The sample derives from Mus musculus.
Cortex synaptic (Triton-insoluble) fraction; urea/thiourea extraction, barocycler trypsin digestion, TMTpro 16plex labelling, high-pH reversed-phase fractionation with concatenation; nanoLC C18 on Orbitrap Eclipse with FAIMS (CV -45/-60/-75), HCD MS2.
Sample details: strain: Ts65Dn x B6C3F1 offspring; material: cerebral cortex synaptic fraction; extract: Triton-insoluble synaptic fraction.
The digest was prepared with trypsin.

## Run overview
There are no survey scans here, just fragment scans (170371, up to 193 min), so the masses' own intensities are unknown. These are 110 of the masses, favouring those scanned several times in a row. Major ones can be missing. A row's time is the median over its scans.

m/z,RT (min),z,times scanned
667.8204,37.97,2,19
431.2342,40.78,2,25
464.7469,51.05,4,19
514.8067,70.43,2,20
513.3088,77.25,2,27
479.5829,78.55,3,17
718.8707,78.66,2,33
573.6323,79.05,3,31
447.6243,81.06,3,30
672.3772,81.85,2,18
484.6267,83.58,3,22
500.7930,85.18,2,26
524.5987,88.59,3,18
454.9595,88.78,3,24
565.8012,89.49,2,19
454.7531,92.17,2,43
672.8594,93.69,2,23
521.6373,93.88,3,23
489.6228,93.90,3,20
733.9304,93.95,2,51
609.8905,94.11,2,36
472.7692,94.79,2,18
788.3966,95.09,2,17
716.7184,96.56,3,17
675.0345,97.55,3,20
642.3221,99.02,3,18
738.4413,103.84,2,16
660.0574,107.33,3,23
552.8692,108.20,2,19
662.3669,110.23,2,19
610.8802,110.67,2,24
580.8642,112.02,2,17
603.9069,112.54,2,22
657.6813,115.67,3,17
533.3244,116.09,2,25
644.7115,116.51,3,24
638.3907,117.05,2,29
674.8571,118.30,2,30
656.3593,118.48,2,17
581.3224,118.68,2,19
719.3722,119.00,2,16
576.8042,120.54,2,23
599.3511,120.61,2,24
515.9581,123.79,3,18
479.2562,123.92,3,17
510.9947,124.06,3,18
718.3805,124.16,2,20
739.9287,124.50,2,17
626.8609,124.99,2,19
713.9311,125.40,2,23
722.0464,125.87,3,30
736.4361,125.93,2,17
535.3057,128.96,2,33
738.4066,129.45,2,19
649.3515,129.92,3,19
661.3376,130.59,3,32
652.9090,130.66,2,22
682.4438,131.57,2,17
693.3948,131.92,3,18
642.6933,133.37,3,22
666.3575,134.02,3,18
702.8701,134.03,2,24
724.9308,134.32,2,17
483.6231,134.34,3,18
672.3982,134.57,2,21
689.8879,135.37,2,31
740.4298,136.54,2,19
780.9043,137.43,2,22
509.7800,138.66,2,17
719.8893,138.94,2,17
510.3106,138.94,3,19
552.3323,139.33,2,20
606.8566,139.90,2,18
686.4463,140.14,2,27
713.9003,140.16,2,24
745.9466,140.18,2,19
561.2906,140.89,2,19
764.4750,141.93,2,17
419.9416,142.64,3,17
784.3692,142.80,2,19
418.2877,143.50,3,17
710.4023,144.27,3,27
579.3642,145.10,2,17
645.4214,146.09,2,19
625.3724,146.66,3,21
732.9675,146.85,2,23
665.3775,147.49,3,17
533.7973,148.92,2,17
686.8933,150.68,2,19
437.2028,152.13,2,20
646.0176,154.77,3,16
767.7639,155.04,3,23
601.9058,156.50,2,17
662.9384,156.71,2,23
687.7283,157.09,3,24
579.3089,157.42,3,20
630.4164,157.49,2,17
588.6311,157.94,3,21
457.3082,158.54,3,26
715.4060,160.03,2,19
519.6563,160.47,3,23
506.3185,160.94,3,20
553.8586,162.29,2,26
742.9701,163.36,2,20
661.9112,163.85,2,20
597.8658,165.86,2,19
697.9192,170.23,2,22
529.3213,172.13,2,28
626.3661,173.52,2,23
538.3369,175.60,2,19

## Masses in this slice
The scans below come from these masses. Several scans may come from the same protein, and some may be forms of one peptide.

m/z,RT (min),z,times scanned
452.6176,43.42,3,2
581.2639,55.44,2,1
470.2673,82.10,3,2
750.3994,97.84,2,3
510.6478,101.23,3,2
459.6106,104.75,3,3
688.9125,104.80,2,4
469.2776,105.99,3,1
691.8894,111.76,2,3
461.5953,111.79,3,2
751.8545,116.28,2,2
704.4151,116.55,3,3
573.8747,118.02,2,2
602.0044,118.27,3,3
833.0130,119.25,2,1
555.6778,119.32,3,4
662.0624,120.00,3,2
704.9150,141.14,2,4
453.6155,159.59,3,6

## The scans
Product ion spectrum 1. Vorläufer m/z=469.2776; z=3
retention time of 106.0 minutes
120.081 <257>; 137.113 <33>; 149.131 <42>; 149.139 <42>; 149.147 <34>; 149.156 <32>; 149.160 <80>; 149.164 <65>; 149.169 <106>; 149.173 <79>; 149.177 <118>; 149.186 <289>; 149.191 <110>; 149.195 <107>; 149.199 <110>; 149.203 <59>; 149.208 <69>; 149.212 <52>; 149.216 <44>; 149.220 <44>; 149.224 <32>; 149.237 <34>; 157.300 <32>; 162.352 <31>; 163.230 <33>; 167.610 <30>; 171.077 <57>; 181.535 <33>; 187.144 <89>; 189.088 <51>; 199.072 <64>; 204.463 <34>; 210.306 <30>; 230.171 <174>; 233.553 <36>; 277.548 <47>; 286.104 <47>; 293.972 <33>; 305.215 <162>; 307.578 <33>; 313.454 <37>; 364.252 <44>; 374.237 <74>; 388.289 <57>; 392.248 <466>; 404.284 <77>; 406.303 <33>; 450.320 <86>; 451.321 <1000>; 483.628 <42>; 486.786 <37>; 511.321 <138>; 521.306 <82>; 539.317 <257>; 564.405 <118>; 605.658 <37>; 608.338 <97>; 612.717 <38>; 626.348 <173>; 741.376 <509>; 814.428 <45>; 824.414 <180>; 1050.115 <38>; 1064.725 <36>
Interpreted peaks: 451.321 is y1+, 564.405 is y2+, 392.248 is b1+, 539.317 is b2+, 626.348 is b3+, 741.376 is b4+, 521.306 is b2-H2O+, 608.338 is b3-H2O+, 824.414 is b5-H2O+, 364.252 is a1+, 511.321 is a2+, 120.081 is imm. F, 305.215 is intact tag
Candidates:
* (tmtpro)-SFSDTLK(tmtpro) - 0.98
Protein: Programmed cell death protein 10 (Pdcd10, Q8VE70)

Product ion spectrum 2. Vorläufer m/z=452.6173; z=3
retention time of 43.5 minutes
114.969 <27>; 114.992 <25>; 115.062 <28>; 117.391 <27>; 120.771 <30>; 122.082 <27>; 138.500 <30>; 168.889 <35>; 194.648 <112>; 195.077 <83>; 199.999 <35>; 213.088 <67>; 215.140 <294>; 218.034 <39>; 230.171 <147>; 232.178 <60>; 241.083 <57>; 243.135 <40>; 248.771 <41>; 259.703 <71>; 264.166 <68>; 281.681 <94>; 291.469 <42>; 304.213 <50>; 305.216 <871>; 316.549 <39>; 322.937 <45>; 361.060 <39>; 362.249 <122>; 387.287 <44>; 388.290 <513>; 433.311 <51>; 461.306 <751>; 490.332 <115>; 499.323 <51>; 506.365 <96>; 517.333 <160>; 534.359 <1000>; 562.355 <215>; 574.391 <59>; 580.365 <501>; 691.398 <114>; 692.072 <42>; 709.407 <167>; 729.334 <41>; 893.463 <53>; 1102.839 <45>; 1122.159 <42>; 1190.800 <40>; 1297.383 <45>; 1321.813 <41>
Interpreted peaks: no ion series assigned
Candidates: no confident match

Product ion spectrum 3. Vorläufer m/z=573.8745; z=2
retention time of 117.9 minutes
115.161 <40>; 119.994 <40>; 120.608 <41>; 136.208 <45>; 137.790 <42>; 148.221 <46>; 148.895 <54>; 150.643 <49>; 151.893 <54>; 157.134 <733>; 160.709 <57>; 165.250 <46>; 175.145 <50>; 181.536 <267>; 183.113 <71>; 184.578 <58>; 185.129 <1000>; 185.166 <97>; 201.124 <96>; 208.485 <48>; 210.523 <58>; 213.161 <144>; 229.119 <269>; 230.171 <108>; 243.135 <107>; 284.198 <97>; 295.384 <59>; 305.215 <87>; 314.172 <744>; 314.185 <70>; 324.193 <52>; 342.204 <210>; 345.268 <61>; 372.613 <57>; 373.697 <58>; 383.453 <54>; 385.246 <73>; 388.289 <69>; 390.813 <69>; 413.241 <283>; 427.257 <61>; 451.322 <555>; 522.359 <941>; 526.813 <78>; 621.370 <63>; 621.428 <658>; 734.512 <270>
Interpreted peaks: 451.322 is y1+, 522.359 is y2+, 621.428 is y3+, 734.512 is y4+, 185.129 is b2+, 314.172 is b3+, 413.241 is b4+, 157.134 is a2+, 385.246 is a4+, 185.166 is int VL-CO, 201.124 is int EV-CO, 213.161 is int VL, 229.119 is int EV, 243.135 is int LE, 284.198 is int LVA, 324.193 is int LEV-H2O, 342.204 is int LEV, 305.215 is intact tag
Candidates:
* ALEVLVAK(tmtpro) - 0.99
Protein: Aldo-keto reductase family 1 member A1 (Akr1a1, Q9JII6)

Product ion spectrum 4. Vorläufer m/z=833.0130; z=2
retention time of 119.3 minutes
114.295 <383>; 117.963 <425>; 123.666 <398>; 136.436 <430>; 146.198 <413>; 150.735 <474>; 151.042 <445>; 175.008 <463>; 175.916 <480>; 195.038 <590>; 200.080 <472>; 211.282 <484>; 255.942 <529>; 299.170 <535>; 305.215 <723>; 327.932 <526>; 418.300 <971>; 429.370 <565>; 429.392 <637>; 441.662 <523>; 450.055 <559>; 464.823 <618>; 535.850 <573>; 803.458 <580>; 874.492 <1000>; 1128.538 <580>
Interpreted peaks: 418.300 is b1+, 803.458 is b5+, 874.492 is b6+, 305.215 is intact tag
Candidates:
* (tmtpro)-IQEGAAVLQK(tmtpro) - 0.90
Protein: ADP-ribosylation factor 4 (Arf4, P61750)

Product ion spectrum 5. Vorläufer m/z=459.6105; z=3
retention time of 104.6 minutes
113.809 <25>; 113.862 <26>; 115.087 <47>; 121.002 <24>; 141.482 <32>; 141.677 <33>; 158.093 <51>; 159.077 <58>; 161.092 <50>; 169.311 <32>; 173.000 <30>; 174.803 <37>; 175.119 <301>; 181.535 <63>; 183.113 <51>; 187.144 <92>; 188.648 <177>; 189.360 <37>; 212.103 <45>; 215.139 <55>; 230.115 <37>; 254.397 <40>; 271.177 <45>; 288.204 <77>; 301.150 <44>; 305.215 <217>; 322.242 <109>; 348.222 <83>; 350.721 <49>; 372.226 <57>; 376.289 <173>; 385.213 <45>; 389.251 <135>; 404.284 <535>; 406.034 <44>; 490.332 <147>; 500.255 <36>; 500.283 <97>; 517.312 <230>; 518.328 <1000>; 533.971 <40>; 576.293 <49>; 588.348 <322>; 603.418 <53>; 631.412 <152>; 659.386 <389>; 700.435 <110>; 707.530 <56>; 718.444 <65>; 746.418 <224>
Interpreted peaks: 175.119 is y1+, 288.204 is y2+, 389.251 is y3+, 517.312 is y4+, 588.348 is y5+, 659.386 is y6+, 746.418 is y7+, 404.284 is b1+, 518.328 is b2+, 631.412 is b3+, 718.444 is b4+, 158.093 is y1-NH3+, 271.177 is y2-NH3+, 372.226 is y3-NH3+, 500.283 is y4-NH3+, 700.435 is b4-H2O+, 376.289 is a1+, 490.332 is a2+, 603.418 is a3+, 159.077 is int SA, 187.144 is int TL-CO, 212.103 is int QT-H2O, 215.139 is int TL, 230.115 is int QT, 301.150 is int AQT, 305.215 is intact tag
Candidates:
* (tmtpro)-VNLSAAQTLR - 0.99
Protein: Programmed cell death protein 10 (Pdcd10, Q8VE70)

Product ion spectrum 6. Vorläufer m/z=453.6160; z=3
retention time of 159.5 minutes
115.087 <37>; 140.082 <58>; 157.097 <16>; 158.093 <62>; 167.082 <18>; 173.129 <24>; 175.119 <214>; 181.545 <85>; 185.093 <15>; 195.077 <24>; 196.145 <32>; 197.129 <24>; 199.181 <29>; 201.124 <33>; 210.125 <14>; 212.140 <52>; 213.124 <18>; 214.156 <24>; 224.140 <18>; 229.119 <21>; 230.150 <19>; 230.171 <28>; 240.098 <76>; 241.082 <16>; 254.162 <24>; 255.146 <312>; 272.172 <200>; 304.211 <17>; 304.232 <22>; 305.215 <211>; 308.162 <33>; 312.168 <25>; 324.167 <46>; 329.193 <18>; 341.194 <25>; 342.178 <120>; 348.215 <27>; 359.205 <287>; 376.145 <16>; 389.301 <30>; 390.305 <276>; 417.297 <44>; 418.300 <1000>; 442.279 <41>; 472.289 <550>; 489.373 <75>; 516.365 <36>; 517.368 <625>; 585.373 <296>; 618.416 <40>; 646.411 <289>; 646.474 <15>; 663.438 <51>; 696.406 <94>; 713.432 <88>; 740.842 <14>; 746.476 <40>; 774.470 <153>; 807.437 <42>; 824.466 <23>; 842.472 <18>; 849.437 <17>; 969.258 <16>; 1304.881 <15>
Interpreted peaks: 175.119 is y1+, 272.172 is y2+, 359.205 is y3+, 472.289 is y4+, 585.373 is y5+, 713.432 is y6+, 842.472 is y7+, 418.300 is b1+, 517.368 is b2+, 646.411 is b3+, 774.470 is b4+, 158.093 is y1-NH3+, 254.162 is y2-H2O+, 255.146 is y2-NH3+, 341.194 is y3-H2O+, 342.178 is y3-NH3+, 696.406 is y6-NH3+, 348.215 is y6-H2O++, 824.466 is y7-H2O+, 390.305 is a1+, 489.373 is a2+, 618.416 is a3+, 746.476 is a4+, 157.097 is int SP-CO, 167.082 is int SP-H2O, 173.129 is int LS-CO, 185.093 is int SP, 201.124 is int LS, 229.119 is int VE, 305.215 is intact tag
Candidates:
* (tmtpro)-LVEQLLSPR - 0.99
Protein: Septin (Gm49601, A0A338P6R8)

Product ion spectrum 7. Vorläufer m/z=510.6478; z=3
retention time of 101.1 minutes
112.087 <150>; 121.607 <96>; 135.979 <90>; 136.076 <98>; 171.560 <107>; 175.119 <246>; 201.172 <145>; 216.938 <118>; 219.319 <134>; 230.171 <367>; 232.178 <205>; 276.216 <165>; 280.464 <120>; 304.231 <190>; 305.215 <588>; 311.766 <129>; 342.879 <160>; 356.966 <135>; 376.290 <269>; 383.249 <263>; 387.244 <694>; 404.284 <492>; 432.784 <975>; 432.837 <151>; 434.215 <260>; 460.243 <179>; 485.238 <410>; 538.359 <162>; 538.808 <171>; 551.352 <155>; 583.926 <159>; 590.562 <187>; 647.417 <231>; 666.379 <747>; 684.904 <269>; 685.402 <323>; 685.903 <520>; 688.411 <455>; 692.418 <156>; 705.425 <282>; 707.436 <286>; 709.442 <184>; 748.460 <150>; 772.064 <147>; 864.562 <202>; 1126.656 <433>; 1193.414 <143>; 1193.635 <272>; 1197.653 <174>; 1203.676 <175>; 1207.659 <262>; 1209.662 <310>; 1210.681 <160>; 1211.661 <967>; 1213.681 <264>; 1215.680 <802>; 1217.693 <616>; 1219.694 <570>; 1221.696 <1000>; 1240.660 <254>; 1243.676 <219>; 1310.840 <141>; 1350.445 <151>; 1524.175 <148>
Interpreted peaks: 175.119 is y1+, 383.249 is y4++, 864.562 is y5+, 432.784 is y5++, 1126.656 is y7+, 404.284 is b1+, 551.352 is b2+, 666.379 is b3+, 647.417 is y3-NH3+, 748.460 is y4-NH3+, 376.290 is a1+, 112.087 is imm. R-NH3, 305.215 is intact tag
Candidates:
* (tmtpro)-VFDVTK(tmtpro)GR - 0.98
Protein: Membrane-associated progesterone receptor component 1 (Pgrmc1, O55022)

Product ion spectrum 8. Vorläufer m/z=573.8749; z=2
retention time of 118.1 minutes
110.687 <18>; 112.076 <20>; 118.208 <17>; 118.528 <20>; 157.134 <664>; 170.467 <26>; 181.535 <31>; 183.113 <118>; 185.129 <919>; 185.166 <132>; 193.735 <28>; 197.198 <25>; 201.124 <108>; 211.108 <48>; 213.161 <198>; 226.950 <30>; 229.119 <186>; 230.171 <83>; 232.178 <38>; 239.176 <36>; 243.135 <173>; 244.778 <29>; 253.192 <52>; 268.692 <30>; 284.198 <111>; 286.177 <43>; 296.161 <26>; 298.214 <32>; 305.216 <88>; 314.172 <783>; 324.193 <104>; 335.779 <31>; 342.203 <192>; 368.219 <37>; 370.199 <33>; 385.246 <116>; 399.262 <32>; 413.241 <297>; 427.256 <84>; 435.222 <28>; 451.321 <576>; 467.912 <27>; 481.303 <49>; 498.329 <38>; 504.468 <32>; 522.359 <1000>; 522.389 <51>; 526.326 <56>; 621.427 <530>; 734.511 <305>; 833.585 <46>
The same precursor as scan 3 and at about the same time. The peaks in common include that scan's b2+, b3+, b4+, y1+, y2+, y3+ and y4+.
Interpreted peaks: 451.321 is y1+, 522.359 is y2+, 621.427 is y3+, 734.511 is y4+, 833.585 is y5+, 185.129 is b2+, 314.172 is b3+, 413.241 is b4+, 526.326 is b5+, 296.161 is b3-H2O+, 157.134 is a2+, 286.177 is a3+, 385.246 is a4+, 498.329 is a5+, 185.166 is int VL-CO, 201.124 is int EV-CO, 211.108 is int EV-H2O, 213.161 is int VL, 229.119 is int EV, 243.135 is int LE, 284.198 is int LVA, 324.193 is int LEV-H2O, 342.203 is int LEV, 305.216 is intact tag
Candidates:
* ALEVLVAK(tmtpro) - 0.99
Protein: Aldo-keto reductase family 1 member A1 (Akr1a1, Q9JII6)

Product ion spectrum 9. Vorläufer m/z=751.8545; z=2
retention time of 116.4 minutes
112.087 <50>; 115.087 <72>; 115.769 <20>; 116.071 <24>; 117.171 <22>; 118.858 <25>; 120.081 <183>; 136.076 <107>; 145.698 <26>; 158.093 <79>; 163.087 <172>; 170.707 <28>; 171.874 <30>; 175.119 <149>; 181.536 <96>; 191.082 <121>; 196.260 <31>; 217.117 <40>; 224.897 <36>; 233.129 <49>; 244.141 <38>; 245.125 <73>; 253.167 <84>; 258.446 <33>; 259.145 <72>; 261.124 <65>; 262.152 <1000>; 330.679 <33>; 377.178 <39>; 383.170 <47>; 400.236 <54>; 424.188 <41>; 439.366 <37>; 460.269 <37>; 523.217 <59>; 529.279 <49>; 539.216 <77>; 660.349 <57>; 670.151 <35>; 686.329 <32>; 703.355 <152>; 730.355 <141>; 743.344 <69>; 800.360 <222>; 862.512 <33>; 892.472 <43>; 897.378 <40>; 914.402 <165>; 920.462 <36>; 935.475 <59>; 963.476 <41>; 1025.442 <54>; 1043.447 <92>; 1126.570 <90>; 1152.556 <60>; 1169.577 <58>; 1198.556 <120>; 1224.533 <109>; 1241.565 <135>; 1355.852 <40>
Interpreted peaks: no ion series assigned
Candidates: no peptide assigned

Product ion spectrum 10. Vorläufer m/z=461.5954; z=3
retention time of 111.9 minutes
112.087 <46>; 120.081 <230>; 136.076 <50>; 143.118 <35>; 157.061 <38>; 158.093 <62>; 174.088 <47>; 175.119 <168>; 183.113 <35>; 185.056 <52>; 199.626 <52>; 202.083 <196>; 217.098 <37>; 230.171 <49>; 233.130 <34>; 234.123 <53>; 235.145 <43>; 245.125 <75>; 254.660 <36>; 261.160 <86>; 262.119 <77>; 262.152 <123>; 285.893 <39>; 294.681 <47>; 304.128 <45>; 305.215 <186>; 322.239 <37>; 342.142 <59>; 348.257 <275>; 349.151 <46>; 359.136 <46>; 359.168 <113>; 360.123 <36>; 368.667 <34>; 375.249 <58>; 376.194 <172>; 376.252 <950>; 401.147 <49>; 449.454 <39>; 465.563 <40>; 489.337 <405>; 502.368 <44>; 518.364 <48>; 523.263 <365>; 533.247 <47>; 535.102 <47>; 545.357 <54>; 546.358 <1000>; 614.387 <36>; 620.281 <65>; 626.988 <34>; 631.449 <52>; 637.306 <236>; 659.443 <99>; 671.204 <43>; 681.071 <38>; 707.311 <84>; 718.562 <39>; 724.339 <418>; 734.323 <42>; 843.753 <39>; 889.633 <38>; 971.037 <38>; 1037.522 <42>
Interpreted peaks: 175.119 is y1+, 262.152 is y2+, 376.194 is y3+, 523.263 is y4+, 637.306 is y5+, 724.339 is y6+, 376.252 is b1+, 489.337 is b2+, 546.358 is b3+, 659.443 is b4+, 158.093 is y1-NH3+, 245.125 is y2-NH3+, 359.168 is y3-NH3+, 620.281 is y5-NH3+, 707.311 is y6-NH3+, 348.257 is a1+, 518.364 is a3+, 631.449 is a4+, 174.088 is int SN-CO, 202.083 is int SN, 234.123 is int NF-CO, 262.119 is int NF, 349.151 is int SNF, 112.087 is imm. R-NH3, 120.081 is imm. F, 305.215 is intact tag
Candidates:
* (tmtpro)-ALGLSNFNSR - 0.99
Protein: Aldo-keto reductase family 1 member A1 (Akr1a1, Q9JII6)

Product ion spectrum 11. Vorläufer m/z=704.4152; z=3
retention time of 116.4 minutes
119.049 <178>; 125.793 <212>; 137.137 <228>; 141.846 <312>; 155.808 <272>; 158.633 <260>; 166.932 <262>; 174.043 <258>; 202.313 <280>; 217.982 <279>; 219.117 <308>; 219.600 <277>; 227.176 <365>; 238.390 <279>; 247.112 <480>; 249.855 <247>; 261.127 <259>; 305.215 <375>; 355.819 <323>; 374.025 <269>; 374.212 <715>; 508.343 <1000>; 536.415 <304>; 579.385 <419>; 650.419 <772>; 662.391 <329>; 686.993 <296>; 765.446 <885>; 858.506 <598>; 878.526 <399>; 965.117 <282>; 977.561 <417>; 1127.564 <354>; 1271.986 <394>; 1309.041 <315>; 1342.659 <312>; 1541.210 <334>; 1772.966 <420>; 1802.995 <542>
Interpreted peaks: 508.343 is y2+, 579.385 is y3+, 650.419 is y4+, 765.446 is y5+, 878.526 is y6+, 305.215 is intact tag
Candidates:
* (tmtpro)-QMRILMVGLDAAGK(tmtpro) - 0.90
Protein: ADP-ribosylation factor 4 (Arf4, P61750) (or a close relative)

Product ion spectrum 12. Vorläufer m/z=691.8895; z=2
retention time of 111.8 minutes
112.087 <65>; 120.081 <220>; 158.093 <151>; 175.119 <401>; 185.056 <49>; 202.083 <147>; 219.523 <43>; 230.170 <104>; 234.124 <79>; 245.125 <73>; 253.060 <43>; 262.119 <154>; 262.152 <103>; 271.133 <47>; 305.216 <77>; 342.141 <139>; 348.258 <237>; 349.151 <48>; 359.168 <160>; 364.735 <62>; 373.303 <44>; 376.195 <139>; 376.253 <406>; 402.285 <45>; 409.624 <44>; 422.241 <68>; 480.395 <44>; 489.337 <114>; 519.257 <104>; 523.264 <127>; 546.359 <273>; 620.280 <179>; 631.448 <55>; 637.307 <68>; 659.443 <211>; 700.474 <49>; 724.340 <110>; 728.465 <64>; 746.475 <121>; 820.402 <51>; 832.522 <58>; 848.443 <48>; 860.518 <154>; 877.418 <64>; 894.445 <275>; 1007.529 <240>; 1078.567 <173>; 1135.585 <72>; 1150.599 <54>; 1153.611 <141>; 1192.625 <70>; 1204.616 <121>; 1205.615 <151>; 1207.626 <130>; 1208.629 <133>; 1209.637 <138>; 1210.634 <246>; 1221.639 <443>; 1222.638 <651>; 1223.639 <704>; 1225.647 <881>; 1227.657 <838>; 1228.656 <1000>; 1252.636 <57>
Same neutral mass as scan 10, in a different charge state and at about the same time. Shared peaks include that scan's b3+, b4+, y1+, y2+, y3+, y4+, y5+ and y6+.
Interpreted peaks: 175.119 is y1+, 262.152 is y2+, 376.195 is y3+, 523.264 is y4+, 637.307 is y5+, 724.340 is y6+, 894.445 is y8+, 1007.529 is y9+, 376.253 is b1+, 489.337 is b2+, 546.359 is b3+, 659.443 is b4+, 746.475 is b5+, 860.518 is b6+, 158.093 is y1-NH3+, 245.125 is y2-NH3+, 359.168 is y3-NH3+, 620.280 is y5-NH3+, 820.402 is y7-NH3+, 877.418 is y8-NH3+, 728.465 is b5-H2O+, 348.258 is a1+, 631.448 is a4+, 832.522 is a6+, 349.151 is int SNF, 112.087 is imm. R-NH3, 120.081 is imm. F, 305.216 is intact tag
Candidates:
* (tmtpro)-ALGLSNFNSR - 0.99
Protein: Aldo-keto reductase family 1 member A1 (Akr1a1, Q9JII6)

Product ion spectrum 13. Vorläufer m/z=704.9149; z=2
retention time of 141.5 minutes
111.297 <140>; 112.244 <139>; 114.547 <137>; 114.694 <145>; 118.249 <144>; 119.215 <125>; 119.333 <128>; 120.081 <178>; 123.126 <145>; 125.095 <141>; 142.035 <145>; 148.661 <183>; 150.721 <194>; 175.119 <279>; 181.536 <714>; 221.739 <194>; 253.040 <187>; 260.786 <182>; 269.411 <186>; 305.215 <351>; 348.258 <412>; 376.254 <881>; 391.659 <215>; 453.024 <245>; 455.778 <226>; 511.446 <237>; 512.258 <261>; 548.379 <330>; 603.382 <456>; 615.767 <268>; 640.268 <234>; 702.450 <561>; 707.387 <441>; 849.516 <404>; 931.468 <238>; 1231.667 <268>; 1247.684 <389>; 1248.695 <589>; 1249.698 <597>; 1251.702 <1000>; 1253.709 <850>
Interpreted peaks: 175.119 is y1+, 707.387 is y6+, 376.254 is b1+, 603.382 is b3+, 702.450 is b4+, 849.516 is b5+, 348.258 is a1+, 120.081 is imm. F, 305.215 is intact tag
Candidates:
* (tmtpro)-AINVFISANR - 0.99
Protein: Programmed cell death protein 10 (Pdcd10, Q8VE70)

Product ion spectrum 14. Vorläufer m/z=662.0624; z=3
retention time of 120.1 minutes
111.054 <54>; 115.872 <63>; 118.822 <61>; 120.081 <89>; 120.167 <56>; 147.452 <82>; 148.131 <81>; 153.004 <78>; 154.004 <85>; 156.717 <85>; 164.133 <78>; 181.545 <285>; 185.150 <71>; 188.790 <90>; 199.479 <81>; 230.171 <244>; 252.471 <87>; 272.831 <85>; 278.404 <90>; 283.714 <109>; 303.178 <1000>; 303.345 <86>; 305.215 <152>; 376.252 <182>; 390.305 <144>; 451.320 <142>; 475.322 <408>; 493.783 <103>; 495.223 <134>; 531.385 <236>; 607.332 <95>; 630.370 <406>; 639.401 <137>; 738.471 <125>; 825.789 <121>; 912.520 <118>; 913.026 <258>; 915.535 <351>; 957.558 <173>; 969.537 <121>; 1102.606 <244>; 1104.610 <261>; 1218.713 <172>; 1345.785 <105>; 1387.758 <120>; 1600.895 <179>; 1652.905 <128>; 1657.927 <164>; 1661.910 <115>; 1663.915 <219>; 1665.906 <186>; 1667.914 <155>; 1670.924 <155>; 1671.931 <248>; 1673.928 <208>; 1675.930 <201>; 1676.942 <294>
Interpreted peaks: 451.320 is y1+, 639.401 is y3+, 738.471 is y4+, 376.252 is b1+, 475.322 is b2+, 493.783 is b6++, 1345.785 is b9+, 969.537 is b6-NH3+, 120.081 is imm. F, 305.215 is intact tag
Candidates:
* (tmtpro)-AVPREELFVTSK(tmtpro) - 0.85
* other - 0.15
Protein: Aldo-keto reductase family 1 member A1 (Akr1a1, Q9JII6)

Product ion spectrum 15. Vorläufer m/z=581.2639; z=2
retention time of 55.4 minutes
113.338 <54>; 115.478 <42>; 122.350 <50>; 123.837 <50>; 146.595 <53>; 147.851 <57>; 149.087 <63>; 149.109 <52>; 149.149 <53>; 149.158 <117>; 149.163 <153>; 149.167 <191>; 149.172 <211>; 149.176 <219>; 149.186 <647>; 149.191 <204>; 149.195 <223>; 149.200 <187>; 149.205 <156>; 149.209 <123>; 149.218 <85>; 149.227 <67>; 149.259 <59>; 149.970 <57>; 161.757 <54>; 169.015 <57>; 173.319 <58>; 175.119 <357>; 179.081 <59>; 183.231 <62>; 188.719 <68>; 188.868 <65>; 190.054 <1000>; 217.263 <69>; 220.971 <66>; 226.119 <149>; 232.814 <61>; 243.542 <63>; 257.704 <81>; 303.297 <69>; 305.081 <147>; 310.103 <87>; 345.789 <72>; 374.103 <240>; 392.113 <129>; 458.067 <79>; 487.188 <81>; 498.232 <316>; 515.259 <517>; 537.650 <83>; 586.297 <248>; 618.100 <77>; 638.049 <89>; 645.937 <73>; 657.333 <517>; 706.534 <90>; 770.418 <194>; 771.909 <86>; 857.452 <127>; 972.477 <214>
Interpreted peaks: 175.119 is y1+, 515.259 is y4+, 586.297 is y5+, 657.333 is y6+, 770.418 is y7+, 857.452 is y8+, 972.477 is y9+, 190.054 is b1+, 305.081 is b2+, 392.113 is b3+, 498.232 is y4-NH3+, 374.103 is b3-H2O+, 487.188 is b4-H2O+, 226.119 is int PQ
Candidates:
* (ac)-M(ox)DSLAAPQDR - 0.99
Protein: Septin (Gm49601, A0A338P6R8)

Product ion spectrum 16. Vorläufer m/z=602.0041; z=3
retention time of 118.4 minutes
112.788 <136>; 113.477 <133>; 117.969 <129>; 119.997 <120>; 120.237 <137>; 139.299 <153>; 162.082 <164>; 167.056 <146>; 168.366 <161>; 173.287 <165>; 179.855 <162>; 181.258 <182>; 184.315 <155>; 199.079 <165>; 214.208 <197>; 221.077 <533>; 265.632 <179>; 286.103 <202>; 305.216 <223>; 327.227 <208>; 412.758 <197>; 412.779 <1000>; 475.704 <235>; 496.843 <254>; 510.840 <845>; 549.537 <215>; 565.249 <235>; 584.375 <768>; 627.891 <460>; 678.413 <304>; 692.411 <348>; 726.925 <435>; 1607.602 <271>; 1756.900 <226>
Interpreted peaks: 221.077 is y2+, 412.779 is b2++, 510.840 is b4++, 584.375 is b5++, 627.891 is b6++, 692.411 is b7++, 726.925 is b8-H2O++, 305.216 is intact tag
Candidates:
* (tmtpro)-SK(tmtpro)PVFSESLSD - 0.99
Protein: Mitochondrial import inner membrane translocase subunit Tim8 A (Timm8a1, Q9WVA2)

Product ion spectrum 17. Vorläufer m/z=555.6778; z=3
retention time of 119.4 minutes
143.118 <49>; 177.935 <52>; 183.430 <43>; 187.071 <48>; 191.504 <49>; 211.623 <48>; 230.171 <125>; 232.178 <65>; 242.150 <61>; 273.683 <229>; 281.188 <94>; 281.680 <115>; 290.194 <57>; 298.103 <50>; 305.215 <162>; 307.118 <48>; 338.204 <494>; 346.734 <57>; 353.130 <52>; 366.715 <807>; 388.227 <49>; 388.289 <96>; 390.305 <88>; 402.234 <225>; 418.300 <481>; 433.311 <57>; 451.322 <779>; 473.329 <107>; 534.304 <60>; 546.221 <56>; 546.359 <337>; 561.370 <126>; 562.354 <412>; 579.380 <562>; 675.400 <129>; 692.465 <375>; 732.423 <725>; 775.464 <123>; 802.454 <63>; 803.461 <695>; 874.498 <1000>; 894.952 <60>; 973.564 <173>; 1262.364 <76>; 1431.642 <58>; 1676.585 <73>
The same neutral mass as scan 4, in a different charge state and at about the same time. The peaks in common include that scan's b1+, b5+ and b6+.
Interpreted peaks: 451.322 is y1+, 579.380 is y2+, 290.194 is y2++, 692.465 is y3+, 346.734 is y3++, 418.300 is b1+, 546.359 is b2+, 675.400 is b3+, 732.423 is b4+, 803.461 is b5+, 874.498 is b6+, 973.564 is b7+, 433.311 is y1-H2O+, 561.370 is y2-H2O+, 562.354 is y2-NH3+, 281.680 is y2-NH3++, 390.305 is a1+, 775.464 is a5+, 187.071 is int EG, 242.150 is int LQ, 305.215 is intact tag
Candidates:
* (tmtpro)-IQEGAAVLQK(tmtpro) - 0.99
Protein: ADP-ribosylation factor 4 (Arf4, P61750)

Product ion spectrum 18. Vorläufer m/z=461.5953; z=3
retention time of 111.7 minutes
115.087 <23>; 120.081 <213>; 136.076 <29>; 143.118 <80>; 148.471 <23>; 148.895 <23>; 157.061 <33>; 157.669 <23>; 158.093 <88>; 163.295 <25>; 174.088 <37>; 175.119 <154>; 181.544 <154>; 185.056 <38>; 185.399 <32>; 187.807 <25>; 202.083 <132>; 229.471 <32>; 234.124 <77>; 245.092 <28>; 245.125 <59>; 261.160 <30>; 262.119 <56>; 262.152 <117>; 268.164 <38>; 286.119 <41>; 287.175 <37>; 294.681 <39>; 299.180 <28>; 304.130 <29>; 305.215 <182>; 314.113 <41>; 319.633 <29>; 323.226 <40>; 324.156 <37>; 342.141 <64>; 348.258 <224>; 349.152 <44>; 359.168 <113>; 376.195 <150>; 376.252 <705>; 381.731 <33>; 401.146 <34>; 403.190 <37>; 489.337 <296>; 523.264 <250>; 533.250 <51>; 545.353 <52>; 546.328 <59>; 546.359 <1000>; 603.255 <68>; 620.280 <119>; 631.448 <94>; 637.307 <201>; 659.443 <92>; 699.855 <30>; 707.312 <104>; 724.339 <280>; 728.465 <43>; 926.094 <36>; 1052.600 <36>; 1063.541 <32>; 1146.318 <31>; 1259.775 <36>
The same precursor as scan 10 and at about the same time. The peaks in common include that scan's b3+, b4+, y1+, y2+, y3+, y4+, y5+ and y6+.
Interpreted peaks: 175.119 is y1+, 262.152 is y2+, 376.195 is y3+, 523.264 is y4+, 637.307 is y5+, 724.339 is y6+, 376.252 is b1+, 489.337 is b2+, 546.359 is b3+, 659.443 is b4+, 158.093 is y1-NH3+, 245.125 is y2-NH3+, 359.168 is y3-NH3+, 620.280 is y5-NH3+, 707.312 is y6-NH3+, 728.465 is b5-H2O+, 348.258 is a1+, 631.448 is a4+, 174.088 is int SN-CO, 202.083 is int SN, 234.124 is int NF-CO, 262.119 is int NF, 349.152 is int SNF, 120.081 is imm. F, 305.215 is intact tag
Candidates:
* (tmtpro)-ALGLSNFNSR - 0.99
Protein: Aldo-keto reductase family 1 member A1 (Akr1a1, Q9JII6)

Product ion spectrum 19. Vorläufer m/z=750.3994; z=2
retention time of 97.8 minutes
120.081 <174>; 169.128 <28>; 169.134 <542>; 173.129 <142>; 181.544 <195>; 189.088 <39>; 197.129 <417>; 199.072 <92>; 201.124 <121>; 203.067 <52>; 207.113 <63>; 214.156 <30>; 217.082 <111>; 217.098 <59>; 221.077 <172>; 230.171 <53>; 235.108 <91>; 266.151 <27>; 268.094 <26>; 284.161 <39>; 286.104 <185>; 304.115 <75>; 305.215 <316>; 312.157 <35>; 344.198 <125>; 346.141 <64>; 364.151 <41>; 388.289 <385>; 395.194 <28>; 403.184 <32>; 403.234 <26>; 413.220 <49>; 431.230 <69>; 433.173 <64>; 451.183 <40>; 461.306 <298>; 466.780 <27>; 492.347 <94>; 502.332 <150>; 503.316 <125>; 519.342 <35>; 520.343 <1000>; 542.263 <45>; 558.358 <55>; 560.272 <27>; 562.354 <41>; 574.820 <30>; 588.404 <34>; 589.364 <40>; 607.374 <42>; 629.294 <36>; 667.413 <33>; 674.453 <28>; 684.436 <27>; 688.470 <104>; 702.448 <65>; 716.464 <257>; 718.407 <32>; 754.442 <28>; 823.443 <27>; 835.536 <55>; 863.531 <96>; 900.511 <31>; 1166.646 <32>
Interpreted peaks: 221.077 is y2+, 520.343 is b2+, 716.464 is b4+, 863.531 is b5+, 1166.646 is b8+, 203.067 is y2-H2O+, 403.184 is y4-H2O+, 502.332 is b2-H2O+, 503.316 is b2-NH3+, 466.780 is b6-H2O++, 574.820 is b8-H2O++, 492.347 is a2+, 688.470 is a4+, 835.536 is a5+, 286.104 is int SES-H2O, 304.115 is int SES, 344.198 is int PVF, 346.141 is int FSE-H2O, 364.151 is int FSE, 431.230 is int PVFS, 451.183 is int FSES, 560.272 is int PVFSE, 120.081 is imm. F, 305.215 is intact tag
Candidates:
* SK(tmtpro)PVFSESLSD - 0.99
Protein: Mitochondrial import inner membrane translocase subunit Tim8 A (Timm8a1, Q9WVA2)

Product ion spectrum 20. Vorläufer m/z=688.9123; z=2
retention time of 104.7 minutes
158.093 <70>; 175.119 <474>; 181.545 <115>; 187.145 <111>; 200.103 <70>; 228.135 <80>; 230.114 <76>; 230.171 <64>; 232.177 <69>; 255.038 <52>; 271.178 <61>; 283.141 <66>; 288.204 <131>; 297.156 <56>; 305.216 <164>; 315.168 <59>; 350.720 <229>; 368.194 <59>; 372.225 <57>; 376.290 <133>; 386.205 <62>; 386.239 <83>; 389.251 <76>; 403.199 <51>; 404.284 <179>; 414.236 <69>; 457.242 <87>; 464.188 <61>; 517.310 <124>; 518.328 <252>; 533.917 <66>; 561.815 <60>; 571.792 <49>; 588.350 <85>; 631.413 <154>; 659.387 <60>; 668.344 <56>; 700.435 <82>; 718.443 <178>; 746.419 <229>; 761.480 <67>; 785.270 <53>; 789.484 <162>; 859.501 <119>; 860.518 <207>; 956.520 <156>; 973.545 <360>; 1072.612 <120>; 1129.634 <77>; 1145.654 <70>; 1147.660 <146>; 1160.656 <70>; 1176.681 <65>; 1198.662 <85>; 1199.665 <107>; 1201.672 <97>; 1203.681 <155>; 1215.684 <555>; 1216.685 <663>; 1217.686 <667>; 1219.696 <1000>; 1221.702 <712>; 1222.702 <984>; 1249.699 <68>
Same neutral mass as scan 5, at another charge and at about the same time. Recurring here: scan 5's b4+, y1+, y2+, y3+, y4+, y5+, y6+ and y7+.
Interpreted peaks: 175.119 is y1+, 288.204 is y2+, 389.251 is y3+, 517.310 is y4+, 588.350 is y5+, 659.387 is y6+, 746.419 is y7+, 859.501 is y8+, 973.545 is y9+, 404.284 is b1+, 518.328 is b2+, 631.413 is b3+, 718.443 is b4+, 789.484 is b5+, 860.518 is b6+, 158.093 is y1-NH3+, 271.178 is y2-NH3+, 372.225 is y3-NH3+, 956.520 is y9-NH3+, 700.435 is b4-H2O+, 376.290 is a1+, 230.114 is int SAA, 297.156 is int NLS-H2O, 315.168 is int NLS, 386.205 is int NLSA, 414.236 is int AQTL, 305.216 is intact tag
Candidates:
* (tmtpro)-VNLSAAQTLR - 0.99
Protein: Programmed cell death protein 10 (Pdcd10, Q8VE70)

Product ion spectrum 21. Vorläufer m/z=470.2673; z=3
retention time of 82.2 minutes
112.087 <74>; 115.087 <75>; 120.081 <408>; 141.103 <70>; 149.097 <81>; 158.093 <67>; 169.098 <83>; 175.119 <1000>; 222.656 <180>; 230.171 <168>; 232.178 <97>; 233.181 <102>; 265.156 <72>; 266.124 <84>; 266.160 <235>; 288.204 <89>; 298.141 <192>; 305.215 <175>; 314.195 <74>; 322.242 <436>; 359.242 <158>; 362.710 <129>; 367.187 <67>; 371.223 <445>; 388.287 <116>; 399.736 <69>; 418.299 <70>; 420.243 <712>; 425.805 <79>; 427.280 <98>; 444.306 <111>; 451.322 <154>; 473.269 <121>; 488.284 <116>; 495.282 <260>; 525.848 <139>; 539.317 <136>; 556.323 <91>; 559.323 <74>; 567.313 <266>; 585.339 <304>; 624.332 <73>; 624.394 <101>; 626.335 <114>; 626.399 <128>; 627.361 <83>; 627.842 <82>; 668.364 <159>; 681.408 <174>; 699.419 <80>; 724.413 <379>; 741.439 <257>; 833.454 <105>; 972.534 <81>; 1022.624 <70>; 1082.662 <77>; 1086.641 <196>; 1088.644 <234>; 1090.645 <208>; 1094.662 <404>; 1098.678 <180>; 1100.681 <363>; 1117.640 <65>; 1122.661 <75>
Interpreted peaks: 175.119 is y1+, 444.306 is y3+, 222.656 is y3++, 741.439 is y6+, 371.223 is y6++, 495.282 is y8++, 420.243 is b1+, 567.313 is b2+, 668.364 is b3+, 158.093 is y1-NH3+, 314.195 is y2-NH3+, 427.280 is y3-NH3+, 556.323 is y4-NH3+, 627.361 is y5-NH3+, 724.413 is y6-NH3+, 362.710 is y6-NH3++, 972.534 is y8-NH3+, 539.317 is a2+, 141.103 is int PA-CO, 169.098 is int PA, 298.141 is int PAE, 112.087 is imm. R-NH3, 120.081 is imm. F, 305.215 is intact tag
Candidates:
* (tmtpro)-DFTPAELRR - 0.98
Protein: Membrane-associated progesterone receptor component 1 (Pgrmc1, O55022)

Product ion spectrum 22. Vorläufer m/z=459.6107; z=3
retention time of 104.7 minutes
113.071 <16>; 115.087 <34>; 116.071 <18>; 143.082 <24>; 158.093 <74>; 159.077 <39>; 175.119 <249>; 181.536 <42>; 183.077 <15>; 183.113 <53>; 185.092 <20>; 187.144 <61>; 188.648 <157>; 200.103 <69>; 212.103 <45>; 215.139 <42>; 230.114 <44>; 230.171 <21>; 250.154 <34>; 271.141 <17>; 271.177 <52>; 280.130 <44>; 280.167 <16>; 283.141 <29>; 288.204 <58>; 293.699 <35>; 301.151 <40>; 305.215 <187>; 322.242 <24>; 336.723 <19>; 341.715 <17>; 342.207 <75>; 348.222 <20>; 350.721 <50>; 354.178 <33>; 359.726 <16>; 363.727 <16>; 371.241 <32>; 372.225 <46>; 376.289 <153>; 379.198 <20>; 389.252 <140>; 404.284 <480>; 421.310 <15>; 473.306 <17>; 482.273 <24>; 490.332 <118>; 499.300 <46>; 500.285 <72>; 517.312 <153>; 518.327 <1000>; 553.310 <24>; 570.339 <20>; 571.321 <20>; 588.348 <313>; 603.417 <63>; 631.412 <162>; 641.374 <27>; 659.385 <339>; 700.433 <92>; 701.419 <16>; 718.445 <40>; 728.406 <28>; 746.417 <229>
Same neutral mass as scan 20, at another charge and at about the same time. Shared peaks include that scan's b4+, y1+, y2+, y3+, y4+, y5+, y6+ and y7+.
Interpreted peaks: 175.119 is y1+, 288.204 is y2+, 389.252 is y3+, 517.312 is y4+, 588.348 is y5+, 659.385 is y6+, 746.417 is y7+, 404.284 is b1+, 518.327 is b2+, 631.412 is b3+, 718.445 is b4+, 158.093 is y1-NH3+, 271.177 is y2-NH3+, 371.241 is y3-H2O+, 372.225 is y3-NH3+, 499.300 is y4-H2O+, 500.285 is y4-NH3+, 250.154 is y4-H2O++, 570.339 is y5-H2O+, 571.321 is y5-NH3+, 641.374 is y6-H2O+, 728.406 is y7-H2O+, 700.433 is b4-H2O+, 701.419 is b4-NH3+, 376.289 is a1+, 490.332 is a2+, 603.417 is a3+, 115.087 is int AA-CO, 143.082 is int AA, 159.077 is int SA, 187.144 is int TL-CO, 200.103 is int AQ, 212.103 is int QT-H2O, 215.139 is int TL, 230.114 is int QT, 271.141 is int AAQ, 283.141 is int AQT-H2O, 301.151 is int AQT, 305.215 is intact tag
Candidates:
* (tmtpro)-VNLSAAQTLR - 0.99
Protein: Programmed cell death protein 10 (Pdcd10, Q8VE70)

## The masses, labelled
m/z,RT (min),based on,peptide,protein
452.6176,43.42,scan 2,no label,-
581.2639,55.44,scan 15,(ac)-M(ox)DSLAAPQDR,Septin (A0A338P6R8)
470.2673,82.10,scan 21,(tmtpro)-DFTPAELRR,Pgrmc1
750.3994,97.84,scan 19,SK(tmtpro)PVFSESLSD,Timm8a1
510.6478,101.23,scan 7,(tmtpro)-VFDVTK(tmtpro)GR,Pgrmc1
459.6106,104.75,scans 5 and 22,(tmtpro)-VNLSAAQTLR,Pdcd10
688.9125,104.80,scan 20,(tmtpro)-VNLSAAQTLR,Pdcd10
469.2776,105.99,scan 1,(tmtpro)-SFSDTLK(tmtpro),Pdcd10
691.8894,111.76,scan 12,(tmtpro)-ALGLSNFNSR,Akr1a1
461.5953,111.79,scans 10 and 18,(tmtpro)-ALGLSNFNSR,Akr1a1
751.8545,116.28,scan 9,no label,-
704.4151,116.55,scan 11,(tmtpro)-QMRILMVGLDAAGK(tmtpro),Arf4 (or a close relative)
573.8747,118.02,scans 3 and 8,ALEVLVAK(tmtpro),Akr1a1
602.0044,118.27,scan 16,(tmtpro)-SK(tmtpro)PVFSESLSD,Timm8a1
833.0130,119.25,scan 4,(tmtpro)-IQEGAAVLQK(tmtpro),Arf4
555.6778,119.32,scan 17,(tmtpro)-IQEGAAVLQK(tmtpro),Arf4
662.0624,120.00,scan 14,(tmtpro)-AVPREELFVTSK(tmtpro),Akr1a1
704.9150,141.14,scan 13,(tmtpro)-AINVFISANR,Pdcd10
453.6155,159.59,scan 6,(tmtpro)-LVEQLLSPR,Septin (A0A338P6R8)

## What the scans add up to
- Scans 1, 5, 13, 20 and 22: 3 peptides of Programmed cell death protein 10 (Pdcd10, Q8VE70). These scans cover residues 36-45, 173-179 and 187-196 of its 212 residues.
- Scans 3, 8, 10, 12, 14 and 18: 3 peptides of Aldo-keto reductase family 1 member A1 (Akr1a1, Q9JII6). These scans cover residues 69-80, 146-153 and 158-167 of its 325 residues.
- Scans 4, 11 and 17: 2 peptides of ADP-ribosylation factor 4 (Arf4, P61750). These scans cover residues 17-30 and 100-109 of its 180 residues. 1 of the peptides could also come from a close relative.
- Scans 6 and 15: 2 peptides of Septin (Gm49601, A0A338P6R8). These scans cover residues 1-19 of its 365 residues.
- Scans 7 and 21: 2 peptides of Membrane-associated progesterone receptor component 1 (Pgrmc1, O55022). These scans cover residues 72-80 and 97-104 of its 195 residues.